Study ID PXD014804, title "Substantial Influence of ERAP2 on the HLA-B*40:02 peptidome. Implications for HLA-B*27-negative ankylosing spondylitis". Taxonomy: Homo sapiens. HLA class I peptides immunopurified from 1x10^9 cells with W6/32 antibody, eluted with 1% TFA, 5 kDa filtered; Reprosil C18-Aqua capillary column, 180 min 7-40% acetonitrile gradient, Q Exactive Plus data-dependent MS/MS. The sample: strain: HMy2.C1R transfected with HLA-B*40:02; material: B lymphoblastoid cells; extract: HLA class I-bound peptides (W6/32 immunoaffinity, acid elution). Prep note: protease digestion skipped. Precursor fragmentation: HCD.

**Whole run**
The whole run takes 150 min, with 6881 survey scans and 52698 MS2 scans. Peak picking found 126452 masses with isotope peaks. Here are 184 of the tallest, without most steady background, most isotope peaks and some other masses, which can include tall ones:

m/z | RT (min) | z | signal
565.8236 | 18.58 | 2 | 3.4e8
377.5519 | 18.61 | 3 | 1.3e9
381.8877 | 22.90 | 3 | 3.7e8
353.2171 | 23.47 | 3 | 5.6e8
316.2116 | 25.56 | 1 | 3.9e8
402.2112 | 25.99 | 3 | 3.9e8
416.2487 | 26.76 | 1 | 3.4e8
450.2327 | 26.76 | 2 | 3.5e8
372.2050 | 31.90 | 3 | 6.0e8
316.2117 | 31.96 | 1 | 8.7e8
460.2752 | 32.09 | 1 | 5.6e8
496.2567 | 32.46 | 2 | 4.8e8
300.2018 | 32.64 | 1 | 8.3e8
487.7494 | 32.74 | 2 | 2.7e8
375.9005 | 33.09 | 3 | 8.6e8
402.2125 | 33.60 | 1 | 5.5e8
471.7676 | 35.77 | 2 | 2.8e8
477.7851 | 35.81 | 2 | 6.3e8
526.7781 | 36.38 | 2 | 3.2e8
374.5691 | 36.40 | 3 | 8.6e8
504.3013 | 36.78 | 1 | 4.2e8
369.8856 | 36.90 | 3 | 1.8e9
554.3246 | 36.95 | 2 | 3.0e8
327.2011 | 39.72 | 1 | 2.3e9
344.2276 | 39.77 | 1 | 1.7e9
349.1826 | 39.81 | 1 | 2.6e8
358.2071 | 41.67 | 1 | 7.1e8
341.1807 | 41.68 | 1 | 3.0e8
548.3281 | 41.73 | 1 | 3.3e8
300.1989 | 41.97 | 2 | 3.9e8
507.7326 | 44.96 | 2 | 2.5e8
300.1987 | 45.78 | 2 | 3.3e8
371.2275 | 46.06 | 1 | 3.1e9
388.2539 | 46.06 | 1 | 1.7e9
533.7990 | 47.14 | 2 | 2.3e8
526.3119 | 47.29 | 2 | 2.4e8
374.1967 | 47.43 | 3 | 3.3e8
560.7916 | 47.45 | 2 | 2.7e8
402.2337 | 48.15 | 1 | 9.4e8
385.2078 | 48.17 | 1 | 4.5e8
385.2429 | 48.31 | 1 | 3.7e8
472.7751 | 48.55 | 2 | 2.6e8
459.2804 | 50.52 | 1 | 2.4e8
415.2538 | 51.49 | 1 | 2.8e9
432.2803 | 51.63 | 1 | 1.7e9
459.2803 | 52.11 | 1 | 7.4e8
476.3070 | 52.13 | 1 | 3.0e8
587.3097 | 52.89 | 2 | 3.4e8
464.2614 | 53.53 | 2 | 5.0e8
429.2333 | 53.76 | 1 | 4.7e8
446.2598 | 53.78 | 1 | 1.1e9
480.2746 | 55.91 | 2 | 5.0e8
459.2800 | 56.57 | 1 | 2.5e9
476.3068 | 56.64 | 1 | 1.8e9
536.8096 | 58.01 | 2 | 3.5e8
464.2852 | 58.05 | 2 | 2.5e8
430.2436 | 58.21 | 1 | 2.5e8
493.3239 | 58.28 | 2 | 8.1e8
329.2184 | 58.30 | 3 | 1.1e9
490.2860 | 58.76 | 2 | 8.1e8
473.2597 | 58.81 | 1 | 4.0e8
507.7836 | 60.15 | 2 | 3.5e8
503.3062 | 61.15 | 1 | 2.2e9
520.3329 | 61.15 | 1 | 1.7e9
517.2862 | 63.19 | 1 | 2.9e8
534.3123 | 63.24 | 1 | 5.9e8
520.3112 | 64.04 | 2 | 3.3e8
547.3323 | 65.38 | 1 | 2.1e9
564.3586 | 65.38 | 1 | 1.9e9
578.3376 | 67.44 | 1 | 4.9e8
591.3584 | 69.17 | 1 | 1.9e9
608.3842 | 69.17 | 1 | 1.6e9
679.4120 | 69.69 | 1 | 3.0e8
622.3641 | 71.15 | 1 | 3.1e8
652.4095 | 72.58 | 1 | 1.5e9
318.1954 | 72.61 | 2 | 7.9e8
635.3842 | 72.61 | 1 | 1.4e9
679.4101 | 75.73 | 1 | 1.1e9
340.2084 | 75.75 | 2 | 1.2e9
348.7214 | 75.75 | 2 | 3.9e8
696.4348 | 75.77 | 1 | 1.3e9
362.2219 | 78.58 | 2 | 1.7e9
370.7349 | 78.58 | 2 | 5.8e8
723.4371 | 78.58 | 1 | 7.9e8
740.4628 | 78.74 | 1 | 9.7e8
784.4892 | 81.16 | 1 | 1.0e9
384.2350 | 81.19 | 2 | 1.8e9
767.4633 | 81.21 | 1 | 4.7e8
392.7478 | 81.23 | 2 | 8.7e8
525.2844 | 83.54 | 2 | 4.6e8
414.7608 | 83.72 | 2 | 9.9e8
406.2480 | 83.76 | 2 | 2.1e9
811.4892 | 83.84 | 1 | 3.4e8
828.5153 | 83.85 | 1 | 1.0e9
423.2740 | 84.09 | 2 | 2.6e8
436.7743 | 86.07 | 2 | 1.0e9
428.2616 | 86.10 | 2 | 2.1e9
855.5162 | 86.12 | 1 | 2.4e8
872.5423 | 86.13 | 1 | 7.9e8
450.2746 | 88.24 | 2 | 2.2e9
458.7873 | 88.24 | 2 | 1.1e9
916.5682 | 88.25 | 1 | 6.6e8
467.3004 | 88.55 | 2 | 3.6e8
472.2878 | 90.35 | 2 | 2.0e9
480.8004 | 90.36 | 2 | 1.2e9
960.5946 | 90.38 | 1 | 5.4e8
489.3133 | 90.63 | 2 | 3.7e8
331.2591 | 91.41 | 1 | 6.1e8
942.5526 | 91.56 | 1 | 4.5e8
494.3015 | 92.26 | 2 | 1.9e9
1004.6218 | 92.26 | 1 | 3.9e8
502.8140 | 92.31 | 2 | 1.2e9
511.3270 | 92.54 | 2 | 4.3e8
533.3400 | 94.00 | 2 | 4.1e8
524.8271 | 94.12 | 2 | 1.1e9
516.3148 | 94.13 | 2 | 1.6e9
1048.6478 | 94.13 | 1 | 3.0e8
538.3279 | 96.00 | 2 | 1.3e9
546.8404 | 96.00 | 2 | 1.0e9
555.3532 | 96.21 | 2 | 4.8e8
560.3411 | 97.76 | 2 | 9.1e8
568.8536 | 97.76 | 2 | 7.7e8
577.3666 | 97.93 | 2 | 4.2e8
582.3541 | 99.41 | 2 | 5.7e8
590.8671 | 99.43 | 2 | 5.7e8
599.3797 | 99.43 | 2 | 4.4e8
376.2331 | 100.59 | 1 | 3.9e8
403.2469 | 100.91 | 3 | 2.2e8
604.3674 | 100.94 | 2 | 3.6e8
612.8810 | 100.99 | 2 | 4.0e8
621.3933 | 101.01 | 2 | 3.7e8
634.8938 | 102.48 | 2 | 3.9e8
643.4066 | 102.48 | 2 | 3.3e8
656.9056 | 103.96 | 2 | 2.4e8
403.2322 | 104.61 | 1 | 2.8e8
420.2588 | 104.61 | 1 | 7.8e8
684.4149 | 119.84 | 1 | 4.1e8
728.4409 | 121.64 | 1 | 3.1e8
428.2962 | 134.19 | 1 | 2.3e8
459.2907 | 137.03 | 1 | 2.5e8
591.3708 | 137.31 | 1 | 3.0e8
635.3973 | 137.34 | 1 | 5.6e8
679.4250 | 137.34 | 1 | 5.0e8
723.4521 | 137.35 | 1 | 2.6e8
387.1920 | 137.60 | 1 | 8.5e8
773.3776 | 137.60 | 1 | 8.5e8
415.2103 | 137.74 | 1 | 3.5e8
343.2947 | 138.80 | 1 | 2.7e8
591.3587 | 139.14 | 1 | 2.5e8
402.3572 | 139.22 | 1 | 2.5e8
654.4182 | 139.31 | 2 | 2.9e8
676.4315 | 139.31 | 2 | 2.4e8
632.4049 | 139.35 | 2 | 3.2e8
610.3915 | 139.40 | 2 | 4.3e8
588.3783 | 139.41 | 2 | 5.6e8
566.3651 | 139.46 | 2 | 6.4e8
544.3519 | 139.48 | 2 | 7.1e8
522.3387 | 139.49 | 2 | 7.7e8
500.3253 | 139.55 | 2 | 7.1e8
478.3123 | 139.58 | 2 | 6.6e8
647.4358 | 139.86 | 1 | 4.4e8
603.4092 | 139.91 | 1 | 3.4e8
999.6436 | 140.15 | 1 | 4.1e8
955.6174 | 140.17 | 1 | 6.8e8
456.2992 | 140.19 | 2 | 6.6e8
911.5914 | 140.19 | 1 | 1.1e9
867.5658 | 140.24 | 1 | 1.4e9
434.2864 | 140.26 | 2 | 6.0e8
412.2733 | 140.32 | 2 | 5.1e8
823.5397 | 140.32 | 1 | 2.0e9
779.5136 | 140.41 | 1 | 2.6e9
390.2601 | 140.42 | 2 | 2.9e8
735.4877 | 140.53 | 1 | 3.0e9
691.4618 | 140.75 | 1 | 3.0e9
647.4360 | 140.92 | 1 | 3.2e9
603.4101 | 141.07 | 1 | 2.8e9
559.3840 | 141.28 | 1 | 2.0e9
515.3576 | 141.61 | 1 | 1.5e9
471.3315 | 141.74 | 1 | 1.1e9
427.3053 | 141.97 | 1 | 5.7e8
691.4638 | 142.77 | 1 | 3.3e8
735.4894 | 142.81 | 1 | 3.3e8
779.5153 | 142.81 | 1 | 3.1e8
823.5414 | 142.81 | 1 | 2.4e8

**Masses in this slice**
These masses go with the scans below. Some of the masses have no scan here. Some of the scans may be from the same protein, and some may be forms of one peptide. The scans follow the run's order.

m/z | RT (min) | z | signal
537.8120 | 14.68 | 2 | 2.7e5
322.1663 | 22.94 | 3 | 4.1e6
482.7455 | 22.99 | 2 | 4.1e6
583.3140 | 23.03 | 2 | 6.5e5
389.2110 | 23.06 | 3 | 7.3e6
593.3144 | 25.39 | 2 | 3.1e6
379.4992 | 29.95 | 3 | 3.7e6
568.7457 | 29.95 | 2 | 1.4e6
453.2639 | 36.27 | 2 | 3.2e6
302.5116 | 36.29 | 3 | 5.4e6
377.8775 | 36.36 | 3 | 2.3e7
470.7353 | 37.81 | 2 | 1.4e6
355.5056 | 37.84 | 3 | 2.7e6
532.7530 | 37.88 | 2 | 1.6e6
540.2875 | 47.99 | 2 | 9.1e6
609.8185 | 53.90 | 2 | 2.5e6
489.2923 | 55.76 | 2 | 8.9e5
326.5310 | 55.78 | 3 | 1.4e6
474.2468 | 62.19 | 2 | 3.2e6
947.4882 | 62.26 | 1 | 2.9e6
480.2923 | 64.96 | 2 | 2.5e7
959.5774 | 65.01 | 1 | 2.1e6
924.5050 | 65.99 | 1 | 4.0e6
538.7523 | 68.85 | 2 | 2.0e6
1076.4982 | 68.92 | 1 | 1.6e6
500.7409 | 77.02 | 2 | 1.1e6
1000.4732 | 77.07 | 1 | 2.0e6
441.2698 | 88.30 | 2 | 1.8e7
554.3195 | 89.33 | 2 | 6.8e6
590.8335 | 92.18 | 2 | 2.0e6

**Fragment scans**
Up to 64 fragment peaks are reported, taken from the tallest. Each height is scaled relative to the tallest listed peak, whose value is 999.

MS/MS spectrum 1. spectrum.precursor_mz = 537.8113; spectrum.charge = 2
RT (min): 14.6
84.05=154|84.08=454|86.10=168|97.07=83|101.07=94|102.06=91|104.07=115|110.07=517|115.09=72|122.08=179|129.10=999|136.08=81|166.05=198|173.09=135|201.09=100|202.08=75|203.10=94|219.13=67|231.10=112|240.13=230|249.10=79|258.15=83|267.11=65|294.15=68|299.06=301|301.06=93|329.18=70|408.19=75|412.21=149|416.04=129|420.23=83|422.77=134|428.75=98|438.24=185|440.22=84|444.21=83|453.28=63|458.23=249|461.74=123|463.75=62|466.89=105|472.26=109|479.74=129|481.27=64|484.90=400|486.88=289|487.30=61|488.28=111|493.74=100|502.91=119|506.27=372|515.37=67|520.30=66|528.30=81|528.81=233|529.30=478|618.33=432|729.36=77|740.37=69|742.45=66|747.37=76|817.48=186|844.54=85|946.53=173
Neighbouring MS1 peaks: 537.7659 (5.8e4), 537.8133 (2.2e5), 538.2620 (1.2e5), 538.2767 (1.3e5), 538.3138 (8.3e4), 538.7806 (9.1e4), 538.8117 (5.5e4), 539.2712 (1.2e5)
Best hit: KEKEKVNSL
Confidence: 99%
Source protein: Golgin subfamily A member 3 (GOLGA3, Q08378)
Matched peaks: 84.05 (immonium E-H2O), 84.08 (immonium K-NH3), 86.10 (immonium L/I), 102.06 (immonium E), 219.13 (y2), 240.13 (b2-H2O), 258.15 (b2), 420.23 (b7-NH3 2+), 428.75 (b7 2+), 463.75 (b8-NH3 2+), 472.26 (b8 2+), 528.81 (precursor-H2O 2+), 529.30 (precursor-NH3 2+), 742.45 (b6), 817.48 (y7), 946.53 (y8)

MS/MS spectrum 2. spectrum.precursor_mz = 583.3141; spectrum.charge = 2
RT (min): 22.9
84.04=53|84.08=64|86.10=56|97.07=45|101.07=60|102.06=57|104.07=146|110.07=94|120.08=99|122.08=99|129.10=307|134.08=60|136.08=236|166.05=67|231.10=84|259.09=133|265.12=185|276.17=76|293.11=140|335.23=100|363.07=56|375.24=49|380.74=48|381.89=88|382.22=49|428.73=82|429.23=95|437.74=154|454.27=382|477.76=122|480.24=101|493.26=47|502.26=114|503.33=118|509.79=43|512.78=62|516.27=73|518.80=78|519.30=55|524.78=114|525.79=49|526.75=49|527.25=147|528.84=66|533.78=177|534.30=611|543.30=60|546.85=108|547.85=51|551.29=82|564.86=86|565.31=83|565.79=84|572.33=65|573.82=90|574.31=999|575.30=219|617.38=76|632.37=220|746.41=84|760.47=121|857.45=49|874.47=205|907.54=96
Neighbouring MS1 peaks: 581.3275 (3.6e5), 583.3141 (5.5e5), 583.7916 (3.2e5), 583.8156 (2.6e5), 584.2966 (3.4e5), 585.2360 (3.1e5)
Best hit: EEFKEKRTV
Confidence: 99%
Source protein: BolA-like protein 3 (BOLA3, Q53S33)
Matched peaks: 84.04 (immonium E-H2O), 84.08 (immonium K-NH3), 102.06 (a1), 120.08 (immonium F), 231.10 (a2), 259.09 (b2), 375.24 (y3), 380.74 (y6 2+), 454.27 (y7 2+), 503.33 (y4), 509.79 (y8-H2O 2+), 524.78 (b8 2+), 574.31 (precursor-H2O 2+), 632.37 (y5), 760.47 (y6), 907.54 (y7)

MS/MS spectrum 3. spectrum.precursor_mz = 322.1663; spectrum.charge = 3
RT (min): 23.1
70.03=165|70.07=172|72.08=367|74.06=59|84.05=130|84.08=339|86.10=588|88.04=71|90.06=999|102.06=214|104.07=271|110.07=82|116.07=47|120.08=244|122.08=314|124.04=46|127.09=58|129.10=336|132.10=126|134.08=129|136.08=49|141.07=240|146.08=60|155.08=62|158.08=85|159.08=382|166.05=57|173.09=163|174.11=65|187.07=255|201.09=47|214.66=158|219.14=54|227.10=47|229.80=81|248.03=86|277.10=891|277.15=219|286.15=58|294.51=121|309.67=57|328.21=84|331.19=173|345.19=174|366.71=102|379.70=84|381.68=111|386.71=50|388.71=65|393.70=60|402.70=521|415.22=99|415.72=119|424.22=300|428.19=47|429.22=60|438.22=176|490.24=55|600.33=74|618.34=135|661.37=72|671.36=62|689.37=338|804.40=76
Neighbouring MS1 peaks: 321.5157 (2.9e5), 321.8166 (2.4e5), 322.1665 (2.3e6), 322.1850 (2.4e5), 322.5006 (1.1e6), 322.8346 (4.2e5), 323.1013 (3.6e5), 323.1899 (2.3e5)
Best hit: GEKRFADAA
Confidence: 98%
Source protein: Nuclear pore complex protein Nup85 (NUP85, Q9BW27)
Matched peaks: 84.05 (immonium E-H2O), 84.08 (immonium K-NH3), 88.04 (immonium D), 90.06 (y1), 102.06 (immonium E), 120.08 (immonium F), 159.08 (a2), 187.07 (b2), 309.67 (b5 2+), 345.19 (b6 2+), 393.70 (b7-H2O 2+), 402.70 (b7 2+), 429.22 (b8-H2O 2+), 438.22 (b8 2+), 490.24 (int. RFAD), 600.33 (b5-H2O), 618.34 (b5), 671.36 (b6-H2O), 689.37 (b6), 804.40 (b7)

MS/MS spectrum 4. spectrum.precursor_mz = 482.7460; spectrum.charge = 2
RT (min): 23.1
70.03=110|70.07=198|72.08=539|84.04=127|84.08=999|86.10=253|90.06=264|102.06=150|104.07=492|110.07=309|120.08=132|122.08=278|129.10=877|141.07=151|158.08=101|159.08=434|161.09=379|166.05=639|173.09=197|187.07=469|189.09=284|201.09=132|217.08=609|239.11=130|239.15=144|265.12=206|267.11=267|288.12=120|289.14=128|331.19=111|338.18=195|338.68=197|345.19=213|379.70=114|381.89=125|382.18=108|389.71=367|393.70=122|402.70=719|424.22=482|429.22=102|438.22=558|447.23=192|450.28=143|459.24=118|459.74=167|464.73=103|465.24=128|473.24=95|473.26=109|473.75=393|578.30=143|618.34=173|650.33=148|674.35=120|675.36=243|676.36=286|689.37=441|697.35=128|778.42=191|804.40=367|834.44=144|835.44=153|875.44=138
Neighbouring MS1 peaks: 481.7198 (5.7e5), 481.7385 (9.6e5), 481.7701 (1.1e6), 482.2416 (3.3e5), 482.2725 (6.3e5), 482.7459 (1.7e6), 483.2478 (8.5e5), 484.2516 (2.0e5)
Same neutral mass as scan 3, in a different charge state and at about the same time. The peaks in common include that scan's b2, b5, b6, b6 2+, b7, b7 2+, b8 2+ and y1.
Best hit: GEKRFADAA
Confidence: 99%
Source protein: Nuclear pore complex protein Nup85 (NUP85, Q9BW27)
Matched peaks: 84.04 (immonium E-H2O), 84.08 (immonium K-NH3), 90.06 (y1), 102.06 (immonium E), 120.08 (immonium F), 159.08 (a2), 161.09 (y2), 187.07 (b2), 345.19 (b6 2+), 389.71 (y7 2+), 393.70 (b7-H2O 2+), 402.70 (b7 2+), 429.22 (b8-H2O 2+), 438.22 (b8 2+), 473.75 (precursor-H2O 2+), 618.34 (b5), 650.33 (y6), 689.37 (b6), 778.42 (y7), 804.40 (b7), 875.44 (b8)

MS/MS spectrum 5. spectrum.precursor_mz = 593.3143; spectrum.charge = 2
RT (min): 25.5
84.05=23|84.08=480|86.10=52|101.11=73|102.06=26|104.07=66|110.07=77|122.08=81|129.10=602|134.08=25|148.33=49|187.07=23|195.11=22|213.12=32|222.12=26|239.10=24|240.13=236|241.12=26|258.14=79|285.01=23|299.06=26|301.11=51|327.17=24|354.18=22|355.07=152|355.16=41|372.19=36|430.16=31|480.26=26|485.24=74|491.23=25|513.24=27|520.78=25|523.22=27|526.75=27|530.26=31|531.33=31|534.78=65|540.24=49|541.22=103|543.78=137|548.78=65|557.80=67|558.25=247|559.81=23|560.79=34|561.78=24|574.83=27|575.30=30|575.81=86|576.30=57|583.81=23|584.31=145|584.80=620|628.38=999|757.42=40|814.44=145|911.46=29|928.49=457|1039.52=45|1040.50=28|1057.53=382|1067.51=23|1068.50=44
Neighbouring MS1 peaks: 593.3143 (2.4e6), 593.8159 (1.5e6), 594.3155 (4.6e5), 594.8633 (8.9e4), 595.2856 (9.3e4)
Best hit: KENGEPGTRVV
Confidence: 99%
Source protein: Securin (PTTG1, O95997)
Matched peaks: 84.05 (immonium E-H2O), 84.08 (immonium K-NH3), 101.11 (a1), 102.06 (immonium E), 187.07 (int. GE), 240.13 (b2-H2O), 241.12 (b2-NH3), 258.14 (b2), 301.11 (int. ENG), 354.18 (b3-H2O), 355.16 (b3-NH3), 372.19 (b3), 430.16 (int. ENGE), 485.24 (b9 2+), 530.26 (a5), 531.33 (y5), 534.78 (b10 2+), 540.24 (b5-H2O), 541.22 (b5-NH3), 558.25 (b5), 584.31 (precursor-H2O 2+), 584.80 (precursor-NH3 2+), 628.38 (y6), 757.42 (y7), 814.44 (y8), 911.46 (y9-NH3), 928.49 (y9), 1039.52 (y10-H2O), 1040.50 (y10-NH3), 1057.53 (y10)

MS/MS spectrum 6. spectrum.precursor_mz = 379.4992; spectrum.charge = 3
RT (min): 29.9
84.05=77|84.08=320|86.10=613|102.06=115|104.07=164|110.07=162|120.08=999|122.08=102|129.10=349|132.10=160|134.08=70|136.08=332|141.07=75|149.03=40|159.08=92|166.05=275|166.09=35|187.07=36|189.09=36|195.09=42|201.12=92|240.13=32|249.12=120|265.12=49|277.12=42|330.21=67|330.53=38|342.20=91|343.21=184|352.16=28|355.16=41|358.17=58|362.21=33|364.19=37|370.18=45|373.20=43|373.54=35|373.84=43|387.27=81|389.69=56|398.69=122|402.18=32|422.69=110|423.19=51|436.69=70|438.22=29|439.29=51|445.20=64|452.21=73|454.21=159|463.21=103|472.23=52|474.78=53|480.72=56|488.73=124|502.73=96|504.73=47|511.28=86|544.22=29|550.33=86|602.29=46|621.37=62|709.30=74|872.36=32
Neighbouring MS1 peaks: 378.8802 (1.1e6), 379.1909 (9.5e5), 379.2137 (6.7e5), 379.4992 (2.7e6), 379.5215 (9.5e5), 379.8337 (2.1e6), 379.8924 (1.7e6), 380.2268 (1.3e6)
Best hit: FEGHTHYVM[+15.9949]
Confidence: 99%
Source protein: Coatomer subunit beta' (COPB2, P35606)
Matched peaks: 84.05 (immonium E-H2O), 102.06 (immonium E), 110.07 (immonium H), 120.08 (immonium F), 136.08 (immonium Y), 166.05 (y1), 201.12 (y2-CH4SO), 249.12 (a2), 265.12 (y2), 277.12 (b2), 355.16 (b6 2+), 358.17 (precursor-CH4SO 3+), 364.19 (y3-CH4SO), 370.18 (y6-CH4SO 2+), 402.18 (y6 2+), 436.69 (b7 2+), 602.29 (y5-CH4SO), 709.30 (b6), 872.36 (b7)

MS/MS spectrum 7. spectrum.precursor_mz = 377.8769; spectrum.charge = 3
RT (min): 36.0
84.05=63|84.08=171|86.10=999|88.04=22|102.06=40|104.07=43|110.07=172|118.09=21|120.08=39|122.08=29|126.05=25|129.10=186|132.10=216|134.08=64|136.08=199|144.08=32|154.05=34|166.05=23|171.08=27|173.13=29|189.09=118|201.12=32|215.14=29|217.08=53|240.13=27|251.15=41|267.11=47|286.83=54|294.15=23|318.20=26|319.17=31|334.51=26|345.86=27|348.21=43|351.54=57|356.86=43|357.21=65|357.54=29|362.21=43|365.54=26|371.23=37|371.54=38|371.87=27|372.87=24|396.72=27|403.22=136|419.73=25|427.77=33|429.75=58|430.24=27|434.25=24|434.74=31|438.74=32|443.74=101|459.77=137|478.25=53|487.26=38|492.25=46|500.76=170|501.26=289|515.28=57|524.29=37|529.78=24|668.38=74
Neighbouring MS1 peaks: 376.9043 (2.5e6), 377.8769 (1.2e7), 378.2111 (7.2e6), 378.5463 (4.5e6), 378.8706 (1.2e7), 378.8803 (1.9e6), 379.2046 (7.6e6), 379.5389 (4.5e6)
Best hit: no peptide assigned

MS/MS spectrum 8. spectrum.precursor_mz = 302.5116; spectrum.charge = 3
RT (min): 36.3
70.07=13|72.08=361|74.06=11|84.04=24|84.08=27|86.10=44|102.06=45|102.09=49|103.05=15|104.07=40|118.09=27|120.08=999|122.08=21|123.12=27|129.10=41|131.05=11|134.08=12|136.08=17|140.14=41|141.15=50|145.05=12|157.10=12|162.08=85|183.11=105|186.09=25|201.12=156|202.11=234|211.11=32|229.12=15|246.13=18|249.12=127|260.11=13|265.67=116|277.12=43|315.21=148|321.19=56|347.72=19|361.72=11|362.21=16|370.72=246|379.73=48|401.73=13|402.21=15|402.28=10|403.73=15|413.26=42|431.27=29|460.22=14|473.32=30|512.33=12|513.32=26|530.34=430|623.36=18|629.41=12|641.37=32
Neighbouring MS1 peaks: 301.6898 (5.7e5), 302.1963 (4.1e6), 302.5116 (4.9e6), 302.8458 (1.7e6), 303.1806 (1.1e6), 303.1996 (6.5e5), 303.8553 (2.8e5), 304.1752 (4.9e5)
Best hit: FEVGARKV
Confidence: 99%
Source protein: GDP-L-fucose synthase (GFUS, Q13630)
Matched peaks: 72.08 (immonium V), 84.04 (immonium E-H2O), 84.08 (immonium K-NH3), 102.06 (immonium E), 118.09 (y1), 120.08 (immonium F), 129.10 (int. VG-CO), 157.10 (int. VG), 201.12 (int. EV-CO), 211.11 (int. EV-H2O), 229.12 (int. EV), 249.12 (a2), 265.67 (y5 2+), 277.12 (b2), 315.21 (y6 2+), 370.72 (y7-H2O 2+), 379.73 (y7 2+), 402.28 (y3), 413.26 (int. GARK), 473.32 (y4), 513.32 (y5-NH3), 530.34 (y5), 629.41 (y6)

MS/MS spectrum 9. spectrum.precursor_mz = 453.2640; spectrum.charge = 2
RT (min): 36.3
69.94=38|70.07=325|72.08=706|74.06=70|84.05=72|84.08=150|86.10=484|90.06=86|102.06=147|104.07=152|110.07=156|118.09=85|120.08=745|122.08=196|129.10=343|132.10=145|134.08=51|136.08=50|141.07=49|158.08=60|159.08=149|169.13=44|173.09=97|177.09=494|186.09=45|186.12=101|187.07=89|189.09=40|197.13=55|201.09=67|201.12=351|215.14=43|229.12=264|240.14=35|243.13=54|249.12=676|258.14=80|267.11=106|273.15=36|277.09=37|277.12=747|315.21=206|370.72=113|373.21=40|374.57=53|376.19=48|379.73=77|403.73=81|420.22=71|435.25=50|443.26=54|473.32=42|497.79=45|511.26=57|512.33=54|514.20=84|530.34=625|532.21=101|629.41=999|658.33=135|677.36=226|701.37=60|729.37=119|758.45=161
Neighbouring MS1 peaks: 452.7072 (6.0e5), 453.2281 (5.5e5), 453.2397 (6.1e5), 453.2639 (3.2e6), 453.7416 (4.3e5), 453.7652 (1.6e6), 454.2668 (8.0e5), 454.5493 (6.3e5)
Same neutral mass as scan 8, at another charge and at about the same time. The peaks in common include scan 8's b2, y1, y4, y5, y6, y6 2+ and y7 2+.
Best hit: FEVGARKV
Confidence: 98%
Source protein: GDP-L-fucose synthase (GFUS, Q13630)
Matched peaks: 72.08 (immonium V), 84.05 (immonium E-H2O), 84.08 (immonium K-NH3), 102.06 (immonium E), 118.09 (y1), 120.08 (immonium F), 201.12 (int. EV-CO), 229.12 (int. EV), 249.12 (a2), 277.12 (b2), 315.21 (y6 2+), 370.72 (y7-H2O 2+), 376.19 (b3), 379.73 (y7 2+), 473.32 (y4), 530.34 (y5), 629.41 (y6), 758.45 (y7)

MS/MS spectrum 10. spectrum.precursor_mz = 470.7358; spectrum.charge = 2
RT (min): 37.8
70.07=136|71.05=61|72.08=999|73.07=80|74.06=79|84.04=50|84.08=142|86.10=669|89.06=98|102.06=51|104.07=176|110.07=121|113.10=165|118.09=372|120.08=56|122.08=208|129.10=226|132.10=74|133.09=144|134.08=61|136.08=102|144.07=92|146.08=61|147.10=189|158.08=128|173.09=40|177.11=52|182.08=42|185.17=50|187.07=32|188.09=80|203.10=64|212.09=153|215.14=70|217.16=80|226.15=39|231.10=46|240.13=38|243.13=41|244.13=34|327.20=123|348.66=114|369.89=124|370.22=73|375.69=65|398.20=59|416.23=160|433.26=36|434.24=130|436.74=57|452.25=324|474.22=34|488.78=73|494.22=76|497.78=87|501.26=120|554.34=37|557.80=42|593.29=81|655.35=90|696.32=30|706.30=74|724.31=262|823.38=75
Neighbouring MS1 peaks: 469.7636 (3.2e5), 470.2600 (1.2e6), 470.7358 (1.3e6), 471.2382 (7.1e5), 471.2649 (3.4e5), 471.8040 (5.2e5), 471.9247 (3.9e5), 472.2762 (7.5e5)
Best hit: TEKDSYVV
Confidence: 99%
Source protein: RNA-binding protein RO60 (RO60, P10155)
Matched peaks: 72.08 (immonium V), 74.06 (a1), 84.04 (immonium E-H2O), 84.08 (immonium K-NH3), 102.06 (immonium E), 118.09 (y1), 136.08 (immonium Y), 203.10 (a2), 217.16 (y2), 231.10 (b2), 474.22 (b4), 494.22 (int. KDSY), 696.32 (a6), 706.30 (b6-H2O), 724.31 (b6), 823.38 (b7)

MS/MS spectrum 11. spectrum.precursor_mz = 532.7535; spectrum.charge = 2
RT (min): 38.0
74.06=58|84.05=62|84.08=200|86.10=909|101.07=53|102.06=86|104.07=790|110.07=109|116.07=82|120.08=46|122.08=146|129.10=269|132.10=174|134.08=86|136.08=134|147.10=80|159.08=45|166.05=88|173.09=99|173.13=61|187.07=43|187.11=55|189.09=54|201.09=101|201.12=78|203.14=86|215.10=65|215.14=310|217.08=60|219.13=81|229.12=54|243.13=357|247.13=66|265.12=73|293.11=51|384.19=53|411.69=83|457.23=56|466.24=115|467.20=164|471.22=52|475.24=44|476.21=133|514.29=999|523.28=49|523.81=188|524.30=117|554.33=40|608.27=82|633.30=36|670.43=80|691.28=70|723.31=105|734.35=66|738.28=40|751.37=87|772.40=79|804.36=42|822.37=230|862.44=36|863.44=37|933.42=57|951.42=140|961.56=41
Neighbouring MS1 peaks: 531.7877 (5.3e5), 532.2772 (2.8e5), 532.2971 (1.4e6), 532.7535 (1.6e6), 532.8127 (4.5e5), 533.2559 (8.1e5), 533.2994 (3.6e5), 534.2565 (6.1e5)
Best hit: IEVDHSHDL
Confidence: 99%
Source protein: Phosphorylated adapter RNA export protein (PHAX, Q9H814)
Matched peaks: 84.05 (immonium E-H2O), 86.10 (immonium L/I), 102.06 (immonium E), 110.07 (immonium H), 132.10 (y1), 215.14 (a2), 229.12 (y2-H2O), 243.13 (b2), 247.13 (y2), 384.19 (y3), 411.69 (y7 2+), 457.23 (b4), 467.20 (b8 2+), 471.22 (y4), 476.21 (y8 2+), 608.27 (y5), 723.31 (y6), 804.36 (y7-H2O), 822.37 (y7), 951.42 (y8)

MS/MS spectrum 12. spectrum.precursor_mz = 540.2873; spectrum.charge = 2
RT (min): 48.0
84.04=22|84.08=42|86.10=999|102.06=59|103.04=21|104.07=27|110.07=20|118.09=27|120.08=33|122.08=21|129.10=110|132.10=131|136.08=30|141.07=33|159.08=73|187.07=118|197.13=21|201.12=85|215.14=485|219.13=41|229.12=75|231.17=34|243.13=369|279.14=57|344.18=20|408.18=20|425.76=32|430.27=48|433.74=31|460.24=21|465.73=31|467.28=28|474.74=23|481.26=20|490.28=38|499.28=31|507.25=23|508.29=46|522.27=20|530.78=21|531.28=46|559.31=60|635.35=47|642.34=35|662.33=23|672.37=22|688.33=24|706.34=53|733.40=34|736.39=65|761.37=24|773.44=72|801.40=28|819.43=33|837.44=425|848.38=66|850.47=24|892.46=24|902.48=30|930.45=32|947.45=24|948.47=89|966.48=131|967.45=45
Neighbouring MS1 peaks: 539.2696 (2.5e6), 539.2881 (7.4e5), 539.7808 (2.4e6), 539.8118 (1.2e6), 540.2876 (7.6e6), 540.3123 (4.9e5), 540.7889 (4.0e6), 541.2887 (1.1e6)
Best hit: IETTKVEM[+15.9949]L
Confidence: 99%
Source protein: Nuclear pore complex protein Nup85 (NUP85, Q9BW27)
Matched peaks: 84.04 (immonium E-H2O), 84.08 (immonium K-NH3), 86.10 (immonium L/I), 102.06 (immonium E), 132.10 (y1), 201.12 (int. VE-CO), 215.14 (a2), 229.12 (int. VE), 243.13 (b2), 279.14 (y2), 344.18 (b3), 408.18 (y3), 430.27 (int. TTKV), 460.24 (int. ETTK), 465.73 (b8-H2O 2+), 474.74 (b8 2+), 507.25 (y4), 508.29 (precursor-CH4SO 2+), 531.28 (precursor-H2O 2+), 635.35 (y5), 736.39 (y6), 773.44 (y7-CH4SO), 819.43 (y7-H2O), 837.44 (y7), 902.48 (y8-CH4SO), 930.45 (b8-H2O), 948.47 (b8), 966.48 (y8)

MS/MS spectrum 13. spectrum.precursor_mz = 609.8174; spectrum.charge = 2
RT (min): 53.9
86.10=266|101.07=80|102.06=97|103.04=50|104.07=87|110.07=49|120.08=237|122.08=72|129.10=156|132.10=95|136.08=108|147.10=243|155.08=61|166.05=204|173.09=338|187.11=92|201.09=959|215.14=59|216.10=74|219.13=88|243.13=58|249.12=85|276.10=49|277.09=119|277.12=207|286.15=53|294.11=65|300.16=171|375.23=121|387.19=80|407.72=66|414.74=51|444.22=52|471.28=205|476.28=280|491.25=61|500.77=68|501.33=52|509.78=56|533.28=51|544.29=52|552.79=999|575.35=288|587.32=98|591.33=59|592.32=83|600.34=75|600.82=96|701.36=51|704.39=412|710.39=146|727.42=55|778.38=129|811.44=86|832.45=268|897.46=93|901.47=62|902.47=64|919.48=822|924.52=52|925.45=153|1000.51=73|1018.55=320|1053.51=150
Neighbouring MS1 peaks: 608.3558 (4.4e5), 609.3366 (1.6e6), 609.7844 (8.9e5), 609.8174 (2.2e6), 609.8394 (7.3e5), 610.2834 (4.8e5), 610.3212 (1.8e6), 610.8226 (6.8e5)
Best hit: AEVSQEVTRSL
Confidence: 99%
Source protein: Syntaxin-binding protein 1 (STXBP1, P61764)
Matched peaks: 86.10 (immonium L/I), 101.07 (immonium Q), 102.06 (immonium E), 132.10 (y1), 173.09 (a2), 187.11 (int. VS), 201.09 (b2), 216.10 (int. SQ), 219.13 (y2), 300.16 (b3), 375.23 (y3), 387.19 (b4), 407.72 (y7-H2O 2+), 476.28 (y4), 509.78 (y9 2+), 575.35 (y5), 704.39 (y6), 832.45 (y7), 901.47 (y8-H2O), 902.47 (y8-NH3), 919.48 (y8), 1000.51 (b9), 1018.55 (y9)

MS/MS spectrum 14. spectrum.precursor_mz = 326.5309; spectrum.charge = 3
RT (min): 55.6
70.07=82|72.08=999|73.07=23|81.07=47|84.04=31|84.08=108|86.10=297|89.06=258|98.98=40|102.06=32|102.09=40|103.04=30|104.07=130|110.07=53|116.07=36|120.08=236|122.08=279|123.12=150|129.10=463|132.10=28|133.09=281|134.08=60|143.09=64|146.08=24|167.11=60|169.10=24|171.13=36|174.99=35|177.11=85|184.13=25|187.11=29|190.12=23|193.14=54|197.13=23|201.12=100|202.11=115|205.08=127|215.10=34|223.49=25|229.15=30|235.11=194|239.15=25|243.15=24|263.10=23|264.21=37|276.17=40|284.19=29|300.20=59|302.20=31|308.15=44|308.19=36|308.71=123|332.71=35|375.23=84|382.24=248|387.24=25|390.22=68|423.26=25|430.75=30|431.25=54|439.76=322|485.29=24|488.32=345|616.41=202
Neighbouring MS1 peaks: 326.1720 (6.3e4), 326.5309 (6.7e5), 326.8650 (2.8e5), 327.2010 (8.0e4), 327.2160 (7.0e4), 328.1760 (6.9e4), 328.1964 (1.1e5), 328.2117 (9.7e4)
Best hit: VDFKIRTV
Confidence: 99%
Source protein: Ras-related protein Rab-35 (RAB35, Q15286)
Matched peaks: 72.08 (immonium V), 84.08 (immonium K-NH3), 86.10 (immonium L/I), 120.08 (immonium F), 187.11 (a2), 201.12 (y2-H2O), 215.10 (b2), 235.11 (int. DF-CO), 263.10 (int. DF), 276.17 (int. FK), 300.20 (y5-NH3 2+), 308.71 (y5 2+), 375.23 (y3), 382.24 (y6 2+), 430.75 (b7 2+), 431.25 (y7-NH3 2+), 439.76 (y7 2+), 488.32 (y4), 616.41 (y5)

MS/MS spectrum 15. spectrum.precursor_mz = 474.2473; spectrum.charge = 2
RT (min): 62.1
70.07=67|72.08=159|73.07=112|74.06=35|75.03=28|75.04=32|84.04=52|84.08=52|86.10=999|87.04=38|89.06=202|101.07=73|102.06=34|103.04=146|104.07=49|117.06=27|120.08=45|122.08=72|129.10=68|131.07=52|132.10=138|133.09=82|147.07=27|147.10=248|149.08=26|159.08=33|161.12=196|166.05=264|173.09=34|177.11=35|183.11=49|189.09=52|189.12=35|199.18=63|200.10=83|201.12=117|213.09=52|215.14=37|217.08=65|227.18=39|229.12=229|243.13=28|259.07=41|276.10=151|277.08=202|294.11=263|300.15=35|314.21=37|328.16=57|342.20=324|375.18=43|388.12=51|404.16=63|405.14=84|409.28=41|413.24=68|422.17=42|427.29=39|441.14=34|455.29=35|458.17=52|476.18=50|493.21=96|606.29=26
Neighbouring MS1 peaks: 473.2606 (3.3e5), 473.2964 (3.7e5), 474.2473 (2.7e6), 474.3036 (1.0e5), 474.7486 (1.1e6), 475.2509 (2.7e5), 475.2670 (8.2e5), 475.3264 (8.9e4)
Best hit: LDLIAQQM[+15.9949]
Confidence: 99%
Source protein: V-type proton ATPase subunit E 1 (ATP6V1E1, P36543)
Matched peaks: 84.04 (immonium Q-NH3), 86.10 (immonium L/I), 101.07 (immonium Q), 102.06 (y1-CH4SO), 166.05 (y1), 199.18 (int. LI-CO), 200.10 (int. AQ), 201.12 (a2), 227.18 (int. LI), 229.12 (b2), 276.10 (y2-H2O), 277.08 (y2-NH3), 294.11 (y2), 314.21 (a3), 328.16 (int. AQQ), 342.20 (b3), 404.16 (y3-H2O), 405.14 (y3-NH3), 413.24 (int. DLIA), 422.17 (y3), 427.29 (a4), 455.29 (b4), 476.18 (y4-NH3), 493.21 (y4), 606.29 (y5)

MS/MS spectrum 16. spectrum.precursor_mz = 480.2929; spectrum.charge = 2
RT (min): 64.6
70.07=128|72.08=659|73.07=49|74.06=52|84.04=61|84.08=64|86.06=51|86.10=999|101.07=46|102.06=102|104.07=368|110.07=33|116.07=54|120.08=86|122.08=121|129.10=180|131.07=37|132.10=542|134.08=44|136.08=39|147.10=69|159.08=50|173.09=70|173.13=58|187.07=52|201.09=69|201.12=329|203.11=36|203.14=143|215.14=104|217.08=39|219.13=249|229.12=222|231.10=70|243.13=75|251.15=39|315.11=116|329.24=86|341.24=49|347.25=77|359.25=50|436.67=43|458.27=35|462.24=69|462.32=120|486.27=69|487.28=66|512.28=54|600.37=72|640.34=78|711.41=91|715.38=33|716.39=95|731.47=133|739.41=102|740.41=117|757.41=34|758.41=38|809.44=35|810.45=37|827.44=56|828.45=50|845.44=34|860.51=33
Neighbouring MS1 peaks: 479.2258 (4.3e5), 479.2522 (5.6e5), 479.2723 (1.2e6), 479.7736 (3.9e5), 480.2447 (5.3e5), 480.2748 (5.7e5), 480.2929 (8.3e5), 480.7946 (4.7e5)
Best hit: VESGLKTIL
Confidence: 80%
Source protein: Annexin A7 (ANXA7, P20073), if the peptide is right
Matched peaks: 72.08 (immonium V), 74.06 (immonium T), 84.04 (immonium E-H2O), 84.08 (immonium K-NH3), 86.10 (immonium L/I), 102.06 (immonium E), 132.10 (y1), 201.12 (a2), 215.14 (int. TI), 217.08 (int. ES), 229.12 (b2), 731.47 (y7), 860.51 (y8)

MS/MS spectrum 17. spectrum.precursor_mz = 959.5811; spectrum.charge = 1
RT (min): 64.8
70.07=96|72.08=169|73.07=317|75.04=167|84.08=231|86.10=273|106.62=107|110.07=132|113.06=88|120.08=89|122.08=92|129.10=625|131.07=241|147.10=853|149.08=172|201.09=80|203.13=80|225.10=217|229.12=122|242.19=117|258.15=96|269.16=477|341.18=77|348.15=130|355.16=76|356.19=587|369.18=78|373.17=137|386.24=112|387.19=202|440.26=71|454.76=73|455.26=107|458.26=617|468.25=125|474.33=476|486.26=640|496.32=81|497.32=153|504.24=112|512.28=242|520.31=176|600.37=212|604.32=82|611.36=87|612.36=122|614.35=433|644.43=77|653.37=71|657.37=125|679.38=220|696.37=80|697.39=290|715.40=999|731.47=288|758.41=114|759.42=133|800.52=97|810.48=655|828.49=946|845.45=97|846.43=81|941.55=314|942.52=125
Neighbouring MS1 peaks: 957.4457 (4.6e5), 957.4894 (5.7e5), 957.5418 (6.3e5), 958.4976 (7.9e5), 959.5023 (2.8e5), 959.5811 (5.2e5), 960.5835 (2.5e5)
Best hit: VESGLKTIL
Confidence: 99%
Source protein: Annexin A7 (ANXA7, P20073)
Matched peaks: 72.08 (immonium V), 84.08 (immonium K-NH3), 86.10 (immonium L/I), 229.12 (b2), 242.19 (int. LK), 258.15 (int. SGL), 355.16 (b4-H2O), 373.17 (b4), 386.24 (int. SGLK), 387.19 (int. ESGL), 458.26 (a5), 468.25 (b5-H2O), 474.33 (y4), 486.26 (b5), 614.35 (b6), 644.43 (y6), 697.39 (b7-H2O), 715.40 (b7), 731.47 (y7), 810.48 (b8-H2O), 828.49 (b8)
Probable co-eluting peptide: AEFVGVSHL/1 at m/z 958.50, with 269.16 (y2), 348.15 (b3), 356.19 (y3), 455.26 (y4), 504.24 (b5), 512.28 (y5)

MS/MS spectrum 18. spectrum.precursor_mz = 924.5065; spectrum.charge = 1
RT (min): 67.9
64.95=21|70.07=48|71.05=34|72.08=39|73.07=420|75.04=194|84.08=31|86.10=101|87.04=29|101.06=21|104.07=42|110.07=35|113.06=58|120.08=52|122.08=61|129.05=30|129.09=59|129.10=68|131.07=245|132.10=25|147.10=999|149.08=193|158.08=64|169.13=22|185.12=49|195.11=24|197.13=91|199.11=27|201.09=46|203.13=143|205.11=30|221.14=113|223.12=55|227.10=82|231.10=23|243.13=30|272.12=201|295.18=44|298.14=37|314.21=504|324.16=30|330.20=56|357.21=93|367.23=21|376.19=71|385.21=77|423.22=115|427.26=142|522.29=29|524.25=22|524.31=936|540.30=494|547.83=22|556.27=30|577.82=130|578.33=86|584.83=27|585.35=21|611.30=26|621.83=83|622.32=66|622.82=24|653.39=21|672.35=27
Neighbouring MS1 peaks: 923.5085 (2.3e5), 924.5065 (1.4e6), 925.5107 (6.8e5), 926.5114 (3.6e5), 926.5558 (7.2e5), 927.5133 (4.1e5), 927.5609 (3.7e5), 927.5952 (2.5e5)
Best hit: AEAIPEPVV
Confidence: 99%
Source protein: E3 ubiquitin-protein ligase Jade-2 (JADE2, Q9NQC1)
Matched peaks: 70.07 (immonium P), 72.08 (immonium V), 86.10 (immonium L/I), 201.09 (b2), 272.12 (b3), 314.21 (y3), 324.16 (int. PEP), 357.21 (a4), 385.21 (b4), 423.22 (int. PEPV), 522.29 (y5-H2O), 540.30 (y5), 611.30 (b6), 653.39 (y6)

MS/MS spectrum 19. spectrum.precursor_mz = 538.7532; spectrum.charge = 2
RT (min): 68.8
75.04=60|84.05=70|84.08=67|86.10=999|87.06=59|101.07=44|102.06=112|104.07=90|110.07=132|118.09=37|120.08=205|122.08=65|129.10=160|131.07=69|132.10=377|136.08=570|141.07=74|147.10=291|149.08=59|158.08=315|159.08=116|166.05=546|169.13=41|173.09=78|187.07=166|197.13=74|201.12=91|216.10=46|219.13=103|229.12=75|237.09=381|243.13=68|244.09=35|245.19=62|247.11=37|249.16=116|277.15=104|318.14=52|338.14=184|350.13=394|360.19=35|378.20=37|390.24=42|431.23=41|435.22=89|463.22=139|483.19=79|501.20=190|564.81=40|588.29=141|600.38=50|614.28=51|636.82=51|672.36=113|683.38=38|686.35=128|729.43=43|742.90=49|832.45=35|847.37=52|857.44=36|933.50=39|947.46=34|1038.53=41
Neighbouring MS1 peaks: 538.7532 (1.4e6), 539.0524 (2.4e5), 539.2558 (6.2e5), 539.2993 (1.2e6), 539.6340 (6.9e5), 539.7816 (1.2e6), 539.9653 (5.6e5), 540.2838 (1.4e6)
Best hit: GEYIIYTAM[+15.9949]
Confidence: 99%
Source protein: Coatomer subunit beta' (COPB2, P35606)
Matched peaks: 84.05 (immonium E-H2O), 86.10 (immonium L/I), 102.06 (immonium E), 136.08 (immonium Y), 159.08 (a2), 166.05 (y1), 173.09 (y2-CH4SO), 187.07 (b2), 237.09 (y2), 249.16 (int. YI-CO), 277.15 (int. YI), 338.14 (y3), 350.13 (b3), 360.19 (int. IYT-H2O), 378.20 (int. IYT), 390.24 (int. YII), 435.22 (a4), 463.22 (b4), 483.19 (y4-H2O), 501.20 (y4), 614.28 (y5)

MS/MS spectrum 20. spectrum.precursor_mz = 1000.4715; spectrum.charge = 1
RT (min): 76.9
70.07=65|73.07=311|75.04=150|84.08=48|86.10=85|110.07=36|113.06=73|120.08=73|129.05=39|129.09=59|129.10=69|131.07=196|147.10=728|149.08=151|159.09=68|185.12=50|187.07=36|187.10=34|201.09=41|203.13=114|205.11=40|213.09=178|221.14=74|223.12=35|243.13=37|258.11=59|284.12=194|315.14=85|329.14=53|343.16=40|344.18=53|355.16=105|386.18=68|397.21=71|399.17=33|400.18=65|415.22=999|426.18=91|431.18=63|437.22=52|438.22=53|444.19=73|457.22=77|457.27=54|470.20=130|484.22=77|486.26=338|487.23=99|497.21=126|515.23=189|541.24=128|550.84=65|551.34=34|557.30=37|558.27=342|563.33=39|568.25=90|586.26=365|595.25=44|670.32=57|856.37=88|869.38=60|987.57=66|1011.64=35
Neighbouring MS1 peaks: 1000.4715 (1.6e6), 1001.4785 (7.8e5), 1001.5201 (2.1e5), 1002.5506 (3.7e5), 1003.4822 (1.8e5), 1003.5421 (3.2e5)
Best hit: AEGWAAPDAL
Confidence: 99%
Source protein: Neurogenic locus notch homolog protein 1 (NOTCH1, P46531)
Matched peaks: 70.07 (immonium P), 86.10 (immonium L/I), 159.09 (immonium W), 201.09 (b2), 258.11 (b3), 284.12 (int. APD), 315.14 (int. GWA), 355.16 (int. AAPD), 386.18 (int. GWAA), 397.21 (y4-H2O), 415.22 (y4), 444.19 (b4), 486.26 (y5), 487.23 (a5), 497.21 (b5-H2O), 515.23 (b5), 557.30 (y6), 558.27 (a6), 568.25 (b6-H2O), 586.26 (b6), 869.38 (b9)

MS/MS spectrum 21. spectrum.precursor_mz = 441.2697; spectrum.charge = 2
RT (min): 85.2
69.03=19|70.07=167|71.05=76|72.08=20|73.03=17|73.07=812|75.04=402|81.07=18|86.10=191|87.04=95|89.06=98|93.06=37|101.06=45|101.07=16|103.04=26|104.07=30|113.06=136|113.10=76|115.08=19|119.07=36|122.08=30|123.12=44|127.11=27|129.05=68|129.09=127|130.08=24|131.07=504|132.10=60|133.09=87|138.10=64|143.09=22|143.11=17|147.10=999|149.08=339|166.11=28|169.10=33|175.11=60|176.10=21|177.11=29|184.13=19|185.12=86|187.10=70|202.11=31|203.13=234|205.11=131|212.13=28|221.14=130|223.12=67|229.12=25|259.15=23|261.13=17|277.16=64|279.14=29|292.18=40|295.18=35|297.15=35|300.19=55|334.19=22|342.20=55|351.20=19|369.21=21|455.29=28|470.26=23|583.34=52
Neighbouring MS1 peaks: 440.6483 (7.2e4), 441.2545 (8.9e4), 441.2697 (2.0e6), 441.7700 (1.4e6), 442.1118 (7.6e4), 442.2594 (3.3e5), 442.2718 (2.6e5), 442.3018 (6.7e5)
Best hit: no confident match

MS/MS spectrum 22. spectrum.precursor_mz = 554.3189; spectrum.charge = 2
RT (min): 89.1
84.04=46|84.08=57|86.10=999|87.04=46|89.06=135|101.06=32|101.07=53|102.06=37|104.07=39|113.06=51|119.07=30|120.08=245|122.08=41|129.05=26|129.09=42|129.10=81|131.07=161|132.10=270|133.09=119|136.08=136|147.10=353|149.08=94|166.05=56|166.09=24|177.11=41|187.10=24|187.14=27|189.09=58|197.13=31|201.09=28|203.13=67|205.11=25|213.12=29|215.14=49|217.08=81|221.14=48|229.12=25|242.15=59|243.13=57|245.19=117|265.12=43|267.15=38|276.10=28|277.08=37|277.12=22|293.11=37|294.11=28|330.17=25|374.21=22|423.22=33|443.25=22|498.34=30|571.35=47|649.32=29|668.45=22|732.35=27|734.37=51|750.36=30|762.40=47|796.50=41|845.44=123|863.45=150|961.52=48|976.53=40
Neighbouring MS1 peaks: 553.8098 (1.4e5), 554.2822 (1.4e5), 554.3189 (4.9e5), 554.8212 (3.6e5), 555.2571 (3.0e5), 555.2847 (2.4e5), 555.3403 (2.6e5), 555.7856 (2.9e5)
Best hit: YEKIDLTLL
Confidence: 99%
Source protein: Pre-mRNA-processing-splicing factor 8 (PRPF8, Q6P2Q9)
Matched peaks: 84.04 (immonium E-H2O), 84.08 (immonium K-NH3), 86.10 (immonium L/I), 102.06 (immonium E), 132.10 (y1), 136.08 (immonium Y), 187.14 (int. LT-CO), 197.13 (int. LT-H2O), 215.14 (int. LT), 229.12 (int. ID), 245.19 (y2), 265.12 (a2), 293.11 (b2), 330.17 (int. DLT), 423.22 (b7-H2O 2+), 443.25 (int. IDLT), 649.32 (b5), 762.40 (b6), 845.44 (b7-H2O), 863.45 (b7), 976.53 (b8)

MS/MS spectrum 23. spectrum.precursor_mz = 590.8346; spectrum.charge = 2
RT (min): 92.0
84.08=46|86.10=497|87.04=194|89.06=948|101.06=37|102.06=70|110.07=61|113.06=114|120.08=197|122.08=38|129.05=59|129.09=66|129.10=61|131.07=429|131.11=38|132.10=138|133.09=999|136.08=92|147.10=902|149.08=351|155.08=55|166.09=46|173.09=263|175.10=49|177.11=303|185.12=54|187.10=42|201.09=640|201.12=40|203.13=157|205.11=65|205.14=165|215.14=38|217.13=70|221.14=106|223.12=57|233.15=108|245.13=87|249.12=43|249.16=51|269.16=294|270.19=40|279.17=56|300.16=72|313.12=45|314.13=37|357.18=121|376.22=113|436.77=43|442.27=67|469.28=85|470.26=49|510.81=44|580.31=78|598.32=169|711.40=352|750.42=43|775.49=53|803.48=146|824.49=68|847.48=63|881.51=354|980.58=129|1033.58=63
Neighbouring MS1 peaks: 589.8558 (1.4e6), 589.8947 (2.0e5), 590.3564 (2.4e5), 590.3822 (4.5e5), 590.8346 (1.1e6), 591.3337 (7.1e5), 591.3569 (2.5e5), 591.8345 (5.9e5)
Best hit: AEVGIIESIHL
Confidence: 99%
Source protein: Structural maintenance of chromosomes protein 6 (SMC6, Q96SB8)
Matched peaks: 86.10 (immonium L/I), 102.06 (immonium E), 110.07 (immonium H), 132.10 (y1), 173.09 (a2), 201.09 (b2), 269.16 (y2), 300.16 (b3), 357.18 (b4), 442.27 (a5), 469.28 (y4), 470.26 (b5), 580.31 (y5-H2O), 598.32 (y5), 711.40 (y6), 824.49 (y7), 881.51 (y8), 980.58 (y9)

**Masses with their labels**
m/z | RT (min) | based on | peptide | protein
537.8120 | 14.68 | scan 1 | KEKEKVNSL | GOLGA3
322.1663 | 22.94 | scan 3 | GEKRFADAA | NUP85
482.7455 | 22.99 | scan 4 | GEKRFADAA | NUP85
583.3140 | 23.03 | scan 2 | EEFKEKRTV | BOLA3
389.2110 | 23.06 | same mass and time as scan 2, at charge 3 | EEFKEKRTV | BOLA3
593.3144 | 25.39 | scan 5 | KENGEPGTRVV | PTTG1
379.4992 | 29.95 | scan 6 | FEGHTHYVM[+15.9949] | COPB2
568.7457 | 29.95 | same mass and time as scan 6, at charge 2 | FEGHTHYVM[+15.9949] | COPB2
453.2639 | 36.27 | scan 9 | FEVGARKV | GFUS
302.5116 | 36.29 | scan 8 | FEVGARKV | GFUS
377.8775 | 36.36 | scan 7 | no label | -
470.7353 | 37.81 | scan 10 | TEKDSYVV | RO60
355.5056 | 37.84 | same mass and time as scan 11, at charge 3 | IEVDHSHDL | PHAX
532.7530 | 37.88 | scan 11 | IEVDHSHDL | PHAX
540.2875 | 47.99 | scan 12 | IETTKVEM[+15.9949]L | NUP85
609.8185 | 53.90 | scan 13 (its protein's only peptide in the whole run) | AEVSQEVTRSL | STXBP1 (rests on one peptide)
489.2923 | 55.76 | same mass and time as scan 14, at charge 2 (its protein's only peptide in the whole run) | VDFKIRTV | RAB35 (rests on one peptide)
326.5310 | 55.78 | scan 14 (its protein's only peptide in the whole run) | VDFKIRTV | RAB35 (rests on one peptide)
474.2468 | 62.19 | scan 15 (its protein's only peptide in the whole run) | LDLIAQQM[+15.9949] | ATP6V1E1 (rests on one peptide)
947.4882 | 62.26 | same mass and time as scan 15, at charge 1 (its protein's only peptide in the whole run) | LDLIAQQM[+15.9949] | ATP6V1E1 (rests on one peptide)
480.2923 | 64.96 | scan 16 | VESGLKTIL (uncertain) | ANXA7, if the peptide is right
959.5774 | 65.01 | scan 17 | VESGLKTIL | ANXA7
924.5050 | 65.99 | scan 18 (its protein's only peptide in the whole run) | AEAIPEPVV | JADE2 (rests on one peptide)
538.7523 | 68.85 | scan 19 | GEYIIYTAM[+15.9949] | COPB2
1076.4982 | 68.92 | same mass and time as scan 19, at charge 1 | GEYIIYTAM[+15.9949] | COPB2
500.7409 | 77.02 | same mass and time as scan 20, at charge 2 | AEGWAAPDAL | NOTCH1
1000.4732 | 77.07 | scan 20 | AEGWAAPDAL | NOTCH1
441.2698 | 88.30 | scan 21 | no label | -
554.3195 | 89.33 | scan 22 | YEKIDLTLL | PRPF8
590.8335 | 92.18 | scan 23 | AEVGIIESIHL | SMC6

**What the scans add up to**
- Scans 3, 4 and 12: 2 peptides of Nuclear pore complex protein Nup85 (NUP85, Q9BW27). These scans cover residues 549-557 and 627-635 of its 656 residues.
- Scans 6 and 19: 2 peptides of Coatomer subunit beta' (COPB2, P35606). These scans cover residues 138-146 and 373-381 of its 906 residues.